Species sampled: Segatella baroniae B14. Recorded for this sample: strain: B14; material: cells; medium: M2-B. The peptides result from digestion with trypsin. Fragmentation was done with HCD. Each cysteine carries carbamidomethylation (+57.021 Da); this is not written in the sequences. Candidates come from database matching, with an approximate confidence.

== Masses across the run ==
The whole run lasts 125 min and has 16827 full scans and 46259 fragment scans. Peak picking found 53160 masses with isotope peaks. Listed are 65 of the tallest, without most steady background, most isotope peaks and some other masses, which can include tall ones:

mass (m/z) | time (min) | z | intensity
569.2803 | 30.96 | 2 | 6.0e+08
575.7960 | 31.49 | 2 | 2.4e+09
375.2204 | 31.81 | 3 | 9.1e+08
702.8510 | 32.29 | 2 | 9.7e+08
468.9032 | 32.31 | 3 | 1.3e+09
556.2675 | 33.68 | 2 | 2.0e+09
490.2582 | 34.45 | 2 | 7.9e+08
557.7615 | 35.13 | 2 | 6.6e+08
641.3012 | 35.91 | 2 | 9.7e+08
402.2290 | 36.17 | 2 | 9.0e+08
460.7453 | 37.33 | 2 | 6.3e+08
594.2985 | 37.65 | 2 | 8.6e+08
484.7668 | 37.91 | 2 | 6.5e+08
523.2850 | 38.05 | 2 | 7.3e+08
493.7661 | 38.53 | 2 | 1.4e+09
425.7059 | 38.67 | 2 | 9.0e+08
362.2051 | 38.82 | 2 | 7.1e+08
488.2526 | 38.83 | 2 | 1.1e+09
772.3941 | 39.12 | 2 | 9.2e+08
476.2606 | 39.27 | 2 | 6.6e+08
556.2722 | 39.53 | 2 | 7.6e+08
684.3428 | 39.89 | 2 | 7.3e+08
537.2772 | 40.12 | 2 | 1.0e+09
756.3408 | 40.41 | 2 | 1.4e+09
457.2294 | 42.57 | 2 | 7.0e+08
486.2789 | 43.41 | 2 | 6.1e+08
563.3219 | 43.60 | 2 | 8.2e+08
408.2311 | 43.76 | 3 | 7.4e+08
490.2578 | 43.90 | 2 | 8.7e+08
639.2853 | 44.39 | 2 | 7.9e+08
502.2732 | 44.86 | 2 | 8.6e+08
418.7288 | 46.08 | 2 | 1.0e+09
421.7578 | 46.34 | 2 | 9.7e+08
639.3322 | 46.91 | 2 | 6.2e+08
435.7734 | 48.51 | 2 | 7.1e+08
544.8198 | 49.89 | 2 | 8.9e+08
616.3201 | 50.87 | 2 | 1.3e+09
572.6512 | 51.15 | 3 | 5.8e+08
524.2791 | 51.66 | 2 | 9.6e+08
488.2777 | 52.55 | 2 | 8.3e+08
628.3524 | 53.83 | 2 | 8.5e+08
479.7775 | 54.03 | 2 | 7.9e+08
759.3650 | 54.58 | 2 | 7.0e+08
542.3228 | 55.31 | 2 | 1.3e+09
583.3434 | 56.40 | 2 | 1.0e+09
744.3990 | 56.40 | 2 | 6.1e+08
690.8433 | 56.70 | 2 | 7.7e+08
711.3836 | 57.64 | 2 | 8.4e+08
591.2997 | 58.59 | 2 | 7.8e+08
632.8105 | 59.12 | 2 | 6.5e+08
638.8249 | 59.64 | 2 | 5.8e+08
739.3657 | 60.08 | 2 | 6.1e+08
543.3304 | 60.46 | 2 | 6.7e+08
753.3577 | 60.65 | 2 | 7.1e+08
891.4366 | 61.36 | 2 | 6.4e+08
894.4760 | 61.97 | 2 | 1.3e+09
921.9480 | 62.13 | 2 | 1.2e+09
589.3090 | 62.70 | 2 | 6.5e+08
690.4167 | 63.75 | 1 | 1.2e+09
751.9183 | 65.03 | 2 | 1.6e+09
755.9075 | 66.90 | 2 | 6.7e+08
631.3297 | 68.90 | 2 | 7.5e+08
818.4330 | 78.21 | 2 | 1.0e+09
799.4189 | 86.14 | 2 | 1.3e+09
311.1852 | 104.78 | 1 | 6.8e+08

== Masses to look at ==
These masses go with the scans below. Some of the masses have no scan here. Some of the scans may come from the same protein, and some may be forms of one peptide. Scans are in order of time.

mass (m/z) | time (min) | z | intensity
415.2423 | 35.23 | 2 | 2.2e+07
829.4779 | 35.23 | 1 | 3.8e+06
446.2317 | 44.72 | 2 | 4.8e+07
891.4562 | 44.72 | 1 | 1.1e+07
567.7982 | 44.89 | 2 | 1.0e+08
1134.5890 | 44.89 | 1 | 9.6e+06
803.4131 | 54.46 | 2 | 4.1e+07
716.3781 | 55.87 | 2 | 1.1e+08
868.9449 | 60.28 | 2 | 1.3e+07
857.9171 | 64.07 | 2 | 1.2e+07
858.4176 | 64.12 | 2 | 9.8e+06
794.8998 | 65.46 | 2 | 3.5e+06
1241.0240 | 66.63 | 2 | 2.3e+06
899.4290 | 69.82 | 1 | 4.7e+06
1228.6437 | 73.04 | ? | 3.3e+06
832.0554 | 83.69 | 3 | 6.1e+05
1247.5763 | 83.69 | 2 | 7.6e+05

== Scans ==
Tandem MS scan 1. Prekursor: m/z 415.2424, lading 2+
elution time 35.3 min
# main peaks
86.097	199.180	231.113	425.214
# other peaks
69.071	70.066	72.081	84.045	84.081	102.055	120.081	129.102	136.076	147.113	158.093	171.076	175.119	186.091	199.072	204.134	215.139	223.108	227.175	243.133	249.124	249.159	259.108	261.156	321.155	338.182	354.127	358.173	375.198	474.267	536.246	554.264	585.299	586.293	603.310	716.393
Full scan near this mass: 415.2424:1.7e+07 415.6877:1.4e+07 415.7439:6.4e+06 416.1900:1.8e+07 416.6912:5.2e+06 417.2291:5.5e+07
Match: ILEVNGGK [confident]
Source protein: Outer membrane protein (PBR_0732, D8DT53, Segatella baroniae)
Peak annotations: 86.097 [imm. L/I] | 199.180 [a2] | 603.310 [y6] | 102.055 [imm. E] | 375.198 [y4] | 716.393 [y7] | 474.267 [y5] | 261.156 [y3] | 227.175 [b2] | 84.045 [imm. E-H2O] | 585.299 [y6-H2O] | 129.102 [y1-H2O] | 358.173 [y4-NH3] | 204.134 [y2] | 147.113 [y1] | 243.133 [int(LE)] | 84.081 [imm. K-NH3] | 72.081 [imm. V] | 215.139 [int(LE-CO)]

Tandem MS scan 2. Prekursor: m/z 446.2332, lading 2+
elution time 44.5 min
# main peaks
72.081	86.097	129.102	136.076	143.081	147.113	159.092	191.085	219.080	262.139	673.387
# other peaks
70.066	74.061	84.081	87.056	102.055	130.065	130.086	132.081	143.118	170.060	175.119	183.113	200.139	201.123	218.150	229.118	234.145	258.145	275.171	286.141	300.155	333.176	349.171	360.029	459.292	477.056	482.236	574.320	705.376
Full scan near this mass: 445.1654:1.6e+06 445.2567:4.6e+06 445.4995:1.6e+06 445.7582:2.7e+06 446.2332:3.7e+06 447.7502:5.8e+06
Match: SMVDALQK [probable]; or WSGIVSDK [unlikely]
Source protein: Uronate isomerase (uxaC, D8DWI0, Segatella baroniae)
Peak annotations for the leading candidate: 86.097 [imm. L/I] | 191.085 [a2] | 147.113 [y1] | 129.102 [y1-H2O] | 219.080 [b2] | 72.081 [imm. V] | 673.387 [y6] | 84.081 [imm. K-NH3] | 130.086 [y1-NH3] | 574.320 [y5] | 258.145 [y2-NH3] | 286.141 [int(VDA)] | 275.171 [y2] | 459.292 [y4] | 300.155 [int(DAL)]

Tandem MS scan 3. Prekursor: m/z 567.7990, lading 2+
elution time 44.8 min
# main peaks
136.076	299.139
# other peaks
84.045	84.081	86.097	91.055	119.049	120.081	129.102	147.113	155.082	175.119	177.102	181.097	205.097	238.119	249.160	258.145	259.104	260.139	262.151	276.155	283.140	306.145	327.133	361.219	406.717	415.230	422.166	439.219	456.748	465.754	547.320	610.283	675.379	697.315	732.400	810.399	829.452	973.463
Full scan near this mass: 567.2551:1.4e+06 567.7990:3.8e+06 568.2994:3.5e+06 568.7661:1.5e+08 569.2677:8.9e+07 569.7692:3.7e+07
Match: GFTPGQSVVSR [confident]
Source protein: Outer membrane protein (PBR_0732, D8DT53, Segatella baroniae)
Peak annotations: 415.230 [y8++] | 829.452 [y8] | 177.102 [a2] | 205.097 [b2] | 732.400 [y7] | 120.081 [imm. F] | 547.320 [y5] | 306.145 [b3] | 675.379 [y6] | 456.748 [y9-H2O++] | 465.754 [y9++] | 283.140 [int(PGQ)] | 361.219 [y3] | 262.151 [y2] | 84.045 [imm. Q-NH3] | 175.119 [y1] | 406.717 [y8-NH3++]
Likely interfering peptide: YYLSGNYEK/2 at m/z 568.77, with 147.113 [y1] | 276.155 [y2] | 327.133 [b2] | 439.219 [y3] | 610.283 [y5] | 697.315 [y6] | 810.399 [y7] | 973.463 [y8]

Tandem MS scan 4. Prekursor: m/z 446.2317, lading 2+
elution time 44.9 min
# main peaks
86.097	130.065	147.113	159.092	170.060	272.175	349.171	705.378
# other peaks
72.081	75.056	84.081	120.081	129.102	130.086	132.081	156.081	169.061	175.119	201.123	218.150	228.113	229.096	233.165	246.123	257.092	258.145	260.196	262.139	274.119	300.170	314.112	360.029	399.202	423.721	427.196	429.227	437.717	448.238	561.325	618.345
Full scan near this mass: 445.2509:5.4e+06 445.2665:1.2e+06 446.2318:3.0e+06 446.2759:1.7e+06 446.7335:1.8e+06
Match: WSGIVSDK [confident]
Source protein: Outer membrane protein (PBR_0732, D8DT53, Segatella baroniae)
Peak annotations: 159.092 [imm. W] | 147.113 [y1] | 86.097 [imm. L/I] | 349.171 [y3] | 705.378 [y7] | 448.238 [y4] | 129.102 [y1-H2O] | 618.345 [y6] | 72.081 [imm. V] | 130.086 [y1-NH3] | 84.081 [imm. K-NH3] | 262.139 [y2] | 258.145 [int(SGI)] | 437.717 [parent-NH3++] | 561.325 [y5] | 274.119 [b2] | 246.123 [a2]

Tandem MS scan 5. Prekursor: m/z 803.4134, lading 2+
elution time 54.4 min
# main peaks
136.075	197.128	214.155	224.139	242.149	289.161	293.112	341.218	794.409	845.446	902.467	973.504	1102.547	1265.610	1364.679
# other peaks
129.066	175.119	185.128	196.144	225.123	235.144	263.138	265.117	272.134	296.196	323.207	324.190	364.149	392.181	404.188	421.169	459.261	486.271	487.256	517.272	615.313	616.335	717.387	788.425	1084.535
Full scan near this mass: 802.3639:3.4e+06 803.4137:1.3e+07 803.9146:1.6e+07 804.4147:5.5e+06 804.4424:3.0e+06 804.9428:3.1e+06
Match: QLVYEAGGATVIDNR [confident]
Source protein: Outer membrane protein (PBR_0732, D8DT53, Segatella baroniae)
Peak annotations: 902.467 [y9] | 973.504 [y10] | 1265.610 [y12] | 289.161 [y2] | 341.218 [b3] | 242.149 [b2] | 214.155 [a2] | 1102.547 [y11] | 136.075 [imm. Y] | 1364.679 [y13] | 224.139 [b2-H2O] | 845.446 [y8] | 293.112 [int(YE)] | 794.409 [parent-H2O++] | 324.190 [b3-NH3] | 323.207 [b3-H2O] | 717.387 [y6] | 517.272 [y4] | 404.188 [y3] | 487.256 [y10++] | 616.335 [y5] | 788.425 [y7] | 615.313 [b5-H2O] | 364.149 [int(YEA)] | 225.123 [b2-NH3] | 1084.535 [y11-H2O] | 235.144 [int(VY-CO)] | 263.138 [int(VY)] | 265.117 [int(YE-CO)] | 392.181 [int(VYE)] | 175.119 [y1] | 272.134 [y2-NH3] | 486.271 [b4-H2O] | 129.066 [int(AG)] | 421.169 [int(YEAG)]

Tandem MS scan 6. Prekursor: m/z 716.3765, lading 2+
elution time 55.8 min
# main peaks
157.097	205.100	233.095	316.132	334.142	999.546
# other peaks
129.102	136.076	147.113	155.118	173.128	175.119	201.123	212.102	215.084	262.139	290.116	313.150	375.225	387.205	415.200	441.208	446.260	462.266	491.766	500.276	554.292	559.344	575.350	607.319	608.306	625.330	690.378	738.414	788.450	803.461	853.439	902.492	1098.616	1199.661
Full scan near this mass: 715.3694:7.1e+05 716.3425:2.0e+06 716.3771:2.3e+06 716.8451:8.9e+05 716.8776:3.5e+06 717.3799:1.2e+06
Match: TMTVPNTQIAIDK [confident]
Source protein: Outer membrane protein (PBR_0732, D8DT53, Segatella baroniae)
Peak annotations: 316.132 [b3-H2O] | 999.546 [y9] | 233.095 [b2] | 205.100 [a2] | 334.142 [b3] | 500.276 [y9++] | 415.200 [b4-H2O] | 441.208 [int(PNTQ)] | 625.330 [int(PNTQIA)] | 173.128 [int(TV-CO)] | 554.292 [int(PNTQI)] | 446.260 [y4] | 1199.661 [y11] | 262.139 [y2] | 129.102 [y1-H2O] | 559.344 [y5] | 1098.616 [y10] | 212.102 [int(PN)] | 788.450 [y7] | 313.150 [int(PNT)] | 902.492 [y8] | 147.113 [y1] | 201.123 [int(TV)] | 375.225 [y3] | 215.084 [b2-H2O] | 491.766 [y9-NH3++]

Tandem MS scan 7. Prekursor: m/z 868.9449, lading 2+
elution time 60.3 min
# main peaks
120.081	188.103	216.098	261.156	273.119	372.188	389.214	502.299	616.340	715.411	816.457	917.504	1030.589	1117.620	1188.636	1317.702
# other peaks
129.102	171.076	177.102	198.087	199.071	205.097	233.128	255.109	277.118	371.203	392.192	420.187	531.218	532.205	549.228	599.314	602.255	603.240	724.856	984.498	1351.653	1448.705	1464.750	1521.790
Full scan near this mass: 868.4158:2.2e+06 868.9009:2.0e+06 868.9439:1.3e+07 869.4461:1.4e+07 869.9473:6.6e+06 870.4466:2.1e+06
Match: NTGFEASLTTVNIQNK [confident]
Source protein: Outer membrane protein (PBR_0732, D8DT53, Segatella baroniae)
Peak annotations: 216.098 [b2] | 917.504 [y8] | 1117.620 [y10] | 616.340 [y5] | 816.457 [y7] | 1317.702 [y12] | 273.119 [b3] | 1030.589 [y9] | 389.214 [y3] | 120.081 [imm. F] | 715.411 [y6] | 502.299 [y4] | 372.188 [y3-NH3] | 261.156 [y2] | 188.103 [a2] | 371.203 [y3-H2O] | 255.109 [b3-H2O] | 392.192 [a4] | 1521.790 [y14] | 177.102 [int(GF-CO)] | 603.240 [b6-NH3] | 532.205 [b5-NH3] | 549.228 [b5] | 277.118 [int(FE)] | 420.187 [b4] | 599.314 [y5-NH3] | 205.097 [int(GF)] | 199.071 [b2-NH3] | 198.087 [b2-H2O] | 531.218 [b5-H2O] | 129.102 [y1-H2O] | 602.255 [b6-H2O]

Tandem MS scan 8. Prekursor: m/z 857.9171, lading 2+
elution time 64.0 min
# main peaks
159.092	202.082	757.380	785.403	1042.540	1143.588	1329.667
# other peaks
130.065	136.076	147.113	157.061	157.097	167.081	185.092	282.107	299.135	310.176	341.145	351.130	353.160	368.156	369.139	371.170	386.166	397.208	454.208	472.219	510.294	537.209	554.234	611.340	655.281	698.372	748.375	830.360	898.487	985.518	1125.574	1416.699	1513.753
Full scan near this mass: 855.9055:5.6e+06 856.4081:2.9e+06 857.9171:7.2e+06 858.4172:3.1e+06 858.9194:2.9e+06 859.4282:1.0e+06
Match: SNPSWTGSISSTLSYK [confident]
Source protein: Outer membrane protein (PBR_0732, D8DT53, Segatella baroniae)
Peak annotations: 1143.588 [y11] | 1042.540 [y10] | 757.380 [y14++] | 1329.667 [y12] | 785.403 [y7] | 202.082 [b2] | 159.092 [imm. W] | 1416.699 [y13] | 985.518 [y9] | 185.092 [int(PS)] | 397.208 [y3] | 368.156 [b4-H2O] | 898.487 [y8] | 353.160 [int(PSW-H2O)] | 748.375 [y14-H2O++] | 1513.753 [y14] | 698.372 [y6] | 554.234 [b5-H2O] | 157.097 [int(PS-CO)] | 371.170 [int(PSW)] | 472.219 [int(PSWT)] | 369.139 [b4-NH3] | 310.176 [y2] | 611.340 [y5] | 510.294 [y4] | 1125.574 [y11-H2O] | 386.166 [b4] | 147.113 [y1] | 136.076 [imm. Y] | 299.135 [b3] | 655.281 [b6-H2O] | 282.107 [b3-NH3] | 167.081 [int(PS-H2O)]

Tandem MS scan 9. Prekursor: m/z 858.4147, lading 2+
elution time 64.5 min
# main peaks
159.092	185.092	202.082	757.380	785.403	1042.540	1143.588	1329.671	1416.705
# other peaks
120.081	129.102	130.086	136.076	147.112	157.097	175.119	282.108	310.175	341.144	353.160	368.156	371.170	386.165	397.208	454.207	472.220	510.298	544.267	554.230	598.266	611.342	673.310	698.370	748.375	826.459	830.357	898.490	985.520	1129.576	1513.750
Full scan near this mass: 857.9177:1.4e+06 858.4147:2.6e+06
Match: SNPSWTGSISSTLSYK as its M+1 isotope [confident]
Source protein: Outer membrane protein (PBR_0732, D8DT53, Segatella baroniae)
Peak annotations: 1143.588 [y11] | 1042.540 [y10] | 757.380 [y14++] | 785.403 [y7] | 1329.671 [y12] | 202.082 [b2] | 159.092 [imm. W] | 185.092 [int(PS)] | 1416.705 [y13] | 985.520 [y9] | 136.076 [imm. Y] | 397.208 [y3] | 368.156 [b4-H2O] | 898.490 [y8] | 748.375 [y14-H2O++] | 698.370 [y6] | 147.112 [y1] | 129.102 [y1-H2O] | 353.160 [int(PSW-H2O)] | 157.097 [int(PS-CO)] | 1513.750 [y14] | 554.230 [b5-H2O] | 310.175 [y2] | 371.170 [int(PSW)] | 472.220 [int(PSWT)] | 130.086 [y1-NH3] | 282.108 [b3-NH3] | 611.342 [y5] | 386.165 [b4]

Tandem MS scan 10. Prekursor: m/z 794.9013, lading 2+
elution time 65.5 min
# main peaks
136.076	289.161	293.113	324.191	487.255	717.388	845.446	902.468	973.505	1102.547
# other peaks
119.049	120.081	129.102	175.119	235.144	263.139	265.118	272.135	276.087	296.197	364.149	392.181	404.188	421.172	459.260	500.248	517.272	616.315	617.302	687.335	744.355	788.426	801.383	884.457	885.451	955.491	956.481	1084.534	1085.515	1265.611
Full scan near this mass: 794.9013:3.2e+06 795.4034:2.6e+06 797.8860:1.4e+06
Relative to scan 5, this peptide measures about 17.02 Da lighter. Shared peaks include that scan's y4, y6, y7, y8, y9, y10, y11 and y12. Shifted by that mass: that scan's b3 to 324.191.
Match: [-17.0265]-QLVYEAGGATVIDNR [confident]
Source protein: Outer membrane protein (PBR_0732, D8DT53, Segatella baroniae)
Peak annotations: 902.468 [y9] | 973.505 [y10] | 136.076 [imm. Y] | 289.161 [y2] | 293.113 [int(YE)] | 1102.547 [y11] | 845.446 [y8] | 324.191 [b3] | 717.388 [y6] | 487.255 [b4] | 517.272 [y4] | 364.149 [int(YEA)] | 404.188 [y3] | 265.118 [int(YE-CO)] | 788.426 [y7] | 459.260 [a4] | 392.181 [int(VYE)] | 296.197 [a3] | 175.119 [y1] | 687.335 [b6] | 235.144 [int(VY-CO)] | 263.139 [int(VY)] | 1084.534 [y11-H2O] | 1265.611 [y12] | 955.491 [y10-H2O] | 272.135 [y2-NH3] | 744.355 [b7] | 801.383 [b8] | 884.457 [y9-H2O] | 956.481 [y10-NH3] | 1085.515 [y11-NH3] | 421.172 [int(YEAG)] | 500.248 [y4-NH3]

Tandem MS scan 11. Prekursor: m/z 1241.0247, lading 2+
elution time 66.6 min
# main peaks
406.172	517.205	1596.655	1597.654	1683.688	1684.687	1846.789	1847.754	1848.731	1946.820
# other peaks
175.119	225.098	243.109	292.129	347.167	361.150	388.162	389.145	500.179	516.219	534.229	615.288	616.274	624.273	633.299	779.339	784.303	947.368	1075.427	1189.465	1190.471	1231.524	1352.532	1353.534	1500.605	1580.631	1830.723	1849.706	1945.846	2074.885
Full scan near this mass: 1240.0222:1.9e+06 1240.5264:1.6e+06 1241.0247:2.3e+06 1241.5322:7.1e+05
Match: QNYQVYSPFYN[+0.9840]QYCNYGDR as its M+1 isotope [likely]; or QNYQVYSPFYNQYCNYGDR as its M+2 isotope [unlikely]
Source protein: Outer membrane protein (PBR_0732, D8DT53, Segatella baroniae)
Peak annotations for the leading candidate: 1597.654 [y12] | 1847.754 [y14] | 1684.687 [y13] | 1946.820 [y15] | 406.172 [b3] | 517.205 [b4-NH3] | 616.274 [b5-NH3] | 389.145 [b3-NH3] | 292.129 [int(YQ)] | 1231.524 [parent-H2O++] | 1190.471 [y9] | 516.219 [b4-H2O] | 243.109 [b2] | 1353.534 [y10] | 534.229 [b4] | 784.303 [y6] | 2074.885 [y16] | 947.368 [y7] | 1580.631 [y12-NH3] | 615.288 [b5-H2O] | 175.119 [y1] | 633.299 [b5] | 225.098 [b2-H2O] | 624.273 [y5] | 1075.427 [y8] | 1830.723 [y14-NH3] | 388.162 [b3-H2O] | 347.167 [y3] | 779.339 [b6-NH3] | 1500.605 [y11]

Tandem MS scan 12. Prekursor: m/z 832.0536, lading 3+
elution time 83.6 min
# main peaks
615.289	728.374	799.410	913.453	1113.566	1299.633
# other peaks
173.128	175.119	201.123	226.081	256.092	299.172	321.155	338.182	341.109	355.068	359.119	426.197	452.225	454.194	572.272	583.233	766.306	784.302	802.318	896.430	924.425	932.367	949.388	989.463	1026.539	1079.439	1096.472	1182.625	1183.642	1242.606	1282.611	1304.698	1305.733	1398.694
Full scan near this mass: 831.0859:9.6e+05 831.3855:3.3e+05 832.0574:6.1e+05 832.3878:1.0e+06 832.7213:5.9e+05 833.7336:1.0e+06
Match: ENDIENSFFVGESINALYNYR [confident]
Source protein: Outer membrane protein (PBR_0732, D8DT53, Segatella baroniae)
Peak annotations: 913.453 [y7] | 615.289 [y4] | 1299.633 [y11] | 728.374 [y5] | 799.410 [y6] | 1113.566 [y9] | 452.225 [y3] | 1026.539 [y8] | 341.109 [b3-H2O] | 1282.611 [y11-NH3] | 1398.694 [y12] | 359.119 [b3] | 175.119 [y1] | 932.367 [b8-NH3] | 896.430 [y7-NH3] | 1242.606 [y10] | 784.302 [b7-H2O] | 454.194 [b4-H2O] | 201.123 [int(SI)] | 226.081 [b2-H2O] | 949.388 [b8] | 583.233 [b5-H2O] | 1079.439 [b9-NH3] | 802.318 [b7] | 173.128 [int(SI-CO)] | 338.182 [y2] | 299.172 [int(INA)] | 321.155 [y2-NH3]

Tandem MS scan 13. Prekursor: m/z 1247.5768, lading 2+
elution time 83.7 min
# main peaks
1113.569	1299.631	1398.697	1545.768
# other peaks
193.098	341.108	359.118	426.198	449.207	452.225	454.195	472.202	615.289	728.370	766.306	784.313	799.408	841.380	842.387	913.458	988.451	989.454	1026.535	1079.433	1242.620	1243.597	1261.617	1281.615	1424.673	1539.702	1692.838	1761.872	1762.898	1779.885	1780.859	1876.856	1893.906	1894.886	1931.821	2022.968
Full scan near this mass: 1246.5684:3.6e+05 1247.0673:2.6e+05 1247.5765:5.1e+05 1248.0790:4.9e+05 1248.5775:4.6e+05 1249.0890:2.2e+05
The same neutral mass as scan 12, in a different charge state and at about the same time. Recurring here: scan 12's y5, y6, y7, y8, y9, y10, y11 and y12.
Match: ENDIENSFFVGESINALYNYR [confident]
Source protein: Outer membrane protein (PBR_0732, D8DT53, Segatella baroniae)
Peak annotations: 1299.631 [y11] | 1545.768 [y13] | 1398.697 [y12] | 1113.569 [y9] | 615.289 [y4] | 1692.838 [y14] | 913.458 [y7] | 1779.885 [y15] | 1893.906 [y16] | 341.108 [b3-H2O] | 2022.968 [y17] | 1242.620 [y10] | 359.118 [b3] | 452.225 [y3] | 1026.535 [y8] | 728.370 [y5] | 799.408 [y6] | 454.195 [b4-H2O] | 1761.872 [y15-H2O] | 1281.615 [y11-H2O] | 784.313 [b7-H2O] | 1079.433 [b9-NH3] | 472.202 [b4]

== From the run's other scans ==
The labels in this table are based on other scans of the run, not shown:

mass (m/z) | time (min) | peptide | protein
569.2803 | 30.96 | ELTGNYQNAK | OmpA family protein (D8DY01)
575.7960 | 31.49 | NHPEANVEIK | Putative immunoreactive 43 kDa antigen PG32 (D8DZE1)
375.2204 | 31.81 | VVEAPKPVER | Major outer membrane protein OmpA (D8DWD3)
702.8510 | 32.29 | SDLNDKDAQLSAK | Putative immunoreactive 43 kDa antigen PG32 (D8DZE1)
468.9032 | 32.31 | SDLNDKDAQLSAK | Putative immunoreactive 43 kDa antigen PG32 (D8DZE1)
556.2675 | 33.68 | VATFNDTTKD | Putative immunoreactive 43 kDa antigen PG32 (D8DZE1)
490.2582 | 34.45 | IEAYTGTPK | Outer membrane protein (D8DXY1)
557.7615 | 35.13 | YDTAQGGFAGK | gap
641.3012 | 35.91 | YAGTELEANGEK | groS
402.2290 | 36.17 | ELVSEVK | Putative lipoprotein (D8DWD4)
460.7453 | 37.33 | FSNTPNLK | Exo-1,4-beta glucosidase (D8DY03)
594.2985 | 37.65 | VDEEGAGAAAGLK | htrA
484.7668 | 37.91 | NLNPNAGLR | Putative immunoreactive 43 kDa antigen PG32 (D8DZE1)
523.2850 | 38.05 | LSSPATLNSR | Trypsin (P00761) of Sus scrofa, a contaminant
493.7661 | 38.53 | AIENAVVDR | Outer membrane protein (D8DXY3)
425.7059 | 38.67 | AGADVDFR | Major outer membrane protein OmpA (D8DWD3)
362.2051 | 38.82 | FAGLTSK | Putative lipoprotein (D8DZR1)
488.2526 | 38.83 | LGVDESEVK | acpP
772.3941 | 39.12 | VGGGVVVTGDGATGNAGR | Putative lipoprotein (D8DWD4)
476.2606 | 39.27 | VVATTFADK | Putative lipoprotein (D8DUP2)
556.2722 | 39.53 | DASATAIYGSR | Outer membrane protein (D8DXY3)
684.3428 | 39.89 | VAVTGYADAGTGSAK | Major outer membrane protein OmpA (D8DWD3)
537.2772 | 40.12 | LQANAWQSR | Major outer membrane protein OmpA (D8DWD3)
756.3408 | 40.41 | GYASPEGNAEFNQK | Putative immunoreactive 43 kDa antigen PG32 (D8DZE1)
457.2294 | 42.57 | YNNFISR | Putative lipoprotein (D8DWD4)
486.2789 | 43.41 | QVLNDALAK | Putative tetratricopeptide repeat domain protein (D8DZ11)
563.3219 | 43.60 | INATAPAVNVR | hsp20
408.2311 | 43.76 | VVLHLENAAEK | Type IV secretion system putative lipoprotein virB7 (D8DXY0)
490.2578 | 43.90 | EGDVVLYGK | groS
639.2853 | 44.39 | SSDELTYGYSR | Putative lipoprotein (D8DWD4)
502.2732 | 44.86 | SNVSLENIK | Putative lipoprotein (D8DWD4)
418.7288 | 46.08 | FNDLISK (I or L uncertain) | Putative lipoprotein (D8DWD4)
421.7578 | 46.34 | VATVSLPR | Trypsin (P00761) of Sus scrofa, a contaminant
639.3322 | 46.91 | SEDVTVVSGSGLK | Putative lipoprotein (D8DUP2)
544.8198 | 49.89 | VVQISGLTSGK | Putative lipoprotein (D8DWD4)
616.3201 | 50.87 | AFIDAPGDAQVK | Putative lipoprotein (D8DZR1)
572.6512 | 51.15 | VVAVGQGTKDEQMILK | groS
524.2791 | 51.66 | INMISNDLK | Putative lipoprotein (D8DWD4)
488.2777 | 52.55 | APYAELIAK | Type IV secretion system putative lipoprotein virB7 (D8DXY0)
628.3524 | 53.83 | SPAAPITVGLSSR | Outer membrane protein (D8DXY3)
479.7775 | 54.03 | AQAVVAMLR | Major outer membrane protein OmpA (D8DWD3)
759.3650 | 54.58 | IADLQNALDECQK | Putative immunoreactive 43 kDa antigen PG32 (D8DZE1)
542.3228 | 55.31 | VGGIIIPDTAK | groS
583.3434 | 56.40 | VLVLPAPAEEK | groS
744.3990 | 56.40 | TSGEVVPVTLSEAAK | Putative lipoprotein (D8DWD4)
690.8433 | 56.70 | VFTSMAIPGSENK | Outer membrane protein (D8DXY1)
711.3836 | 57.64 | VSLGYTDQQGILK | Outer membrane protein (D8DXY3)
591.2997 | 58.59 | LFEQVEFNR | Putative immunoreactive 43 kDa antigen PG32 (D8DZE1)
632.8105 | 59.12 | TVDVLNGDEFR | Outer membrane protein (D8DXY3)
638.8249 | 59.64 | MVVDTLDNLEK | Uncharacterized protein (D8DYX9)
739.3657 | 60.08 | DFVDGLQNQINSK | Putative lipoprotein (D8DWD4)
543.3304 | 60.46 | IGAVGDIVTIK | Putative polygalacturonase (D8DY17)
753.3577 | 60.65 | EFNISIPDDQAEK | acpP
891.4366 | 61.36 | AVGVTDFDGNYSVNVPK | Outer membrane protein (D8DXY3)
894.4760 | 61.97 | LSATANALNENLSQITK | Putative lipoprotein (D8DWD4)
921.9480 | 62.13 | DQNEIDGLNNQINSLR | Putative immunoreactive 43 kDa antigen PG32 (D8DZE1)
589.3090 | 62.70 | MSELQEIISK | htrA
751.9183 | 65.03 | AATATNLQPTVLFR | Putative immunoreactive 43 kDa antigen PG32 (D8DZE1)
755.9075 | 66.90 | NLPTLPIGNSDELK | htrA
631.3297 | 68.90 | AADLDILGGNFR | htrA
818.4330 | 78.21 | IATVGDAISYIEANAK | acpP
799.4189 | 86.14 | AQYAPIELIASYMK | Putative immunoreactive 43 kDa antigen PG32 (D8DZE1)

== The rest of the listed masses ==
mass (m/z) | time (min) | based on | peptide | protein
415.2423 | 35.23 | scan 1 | ILEVNGGK | Outer membrane protein (D8DT53)
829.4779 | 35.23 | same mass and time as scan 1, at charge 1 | ILEVNGGK | Outer membrane protein (D8DT53)
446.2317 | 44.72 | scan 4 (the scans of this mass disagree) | WSGIVSDK | Outer membrane protein (D8DT53)
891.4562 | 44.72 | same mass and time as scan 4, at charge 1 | WSGIVSDK | Outer membrane protein (D8DT53)
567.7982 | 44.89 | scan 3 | GFTPGQSVVSR | Outer membrane protein (D8DT53)
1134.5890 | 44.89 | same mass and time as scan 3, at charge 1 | GFTPGQSVVSR | Outer membrane protein (D8DT53)
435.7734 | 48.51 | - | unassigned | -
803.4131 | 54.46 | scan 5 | QLVYEAGGATVIDNR | Outer membrane protein (D8DT53)
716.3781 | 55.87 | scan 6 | TMTVPNTQIAIDK | Outer membrane protein (D8DT53)
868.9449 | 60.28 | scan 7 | NTGFEASLTTVNIQNK | Outer membrane protein (D8DT53)
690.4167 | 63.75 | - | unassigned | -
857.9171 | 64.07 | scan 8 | SNPSWTGSISSTLSYK | Outer membrane protein (D8DT53)
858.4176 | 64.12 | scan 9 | SNPSWTGSISSTLSYK as its M+1 isotope | Outer membrane protein (D8DT53)
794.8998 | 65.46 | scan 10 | [-17.0265]-QLVYEAGGATVIDNR | Outer membrane protein (D8DT53)
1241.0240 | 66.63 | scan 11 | QNYQVYSPFYN[+0.9840]QYCNYGDR as its M+1 isotope (uncertain) | Outer membrane protein (D8DT53)
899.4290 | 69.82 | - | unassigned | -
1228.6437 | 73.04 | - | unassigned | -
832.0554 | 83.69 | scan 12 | ENDIENSFFVGESINALYNYR | Outer membrane protein (D8DT53)
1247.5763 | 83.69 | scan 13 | ENDIENSFFVGESINALYNYR | Outer membrane protein (D8DT53)
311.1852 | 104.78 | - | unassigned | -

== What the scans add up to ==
- Scans 1, 3, 4, 5, 6, 7, 8, 9, 10, 11, 12 and 13: 9 peptides of Outer membrane protein (PBR_0732, D8DT53, Segatella baroniae). These scans cover residues 752-766, 771-786, 803-863, 899-914 and 926-944 of its 1106 residues.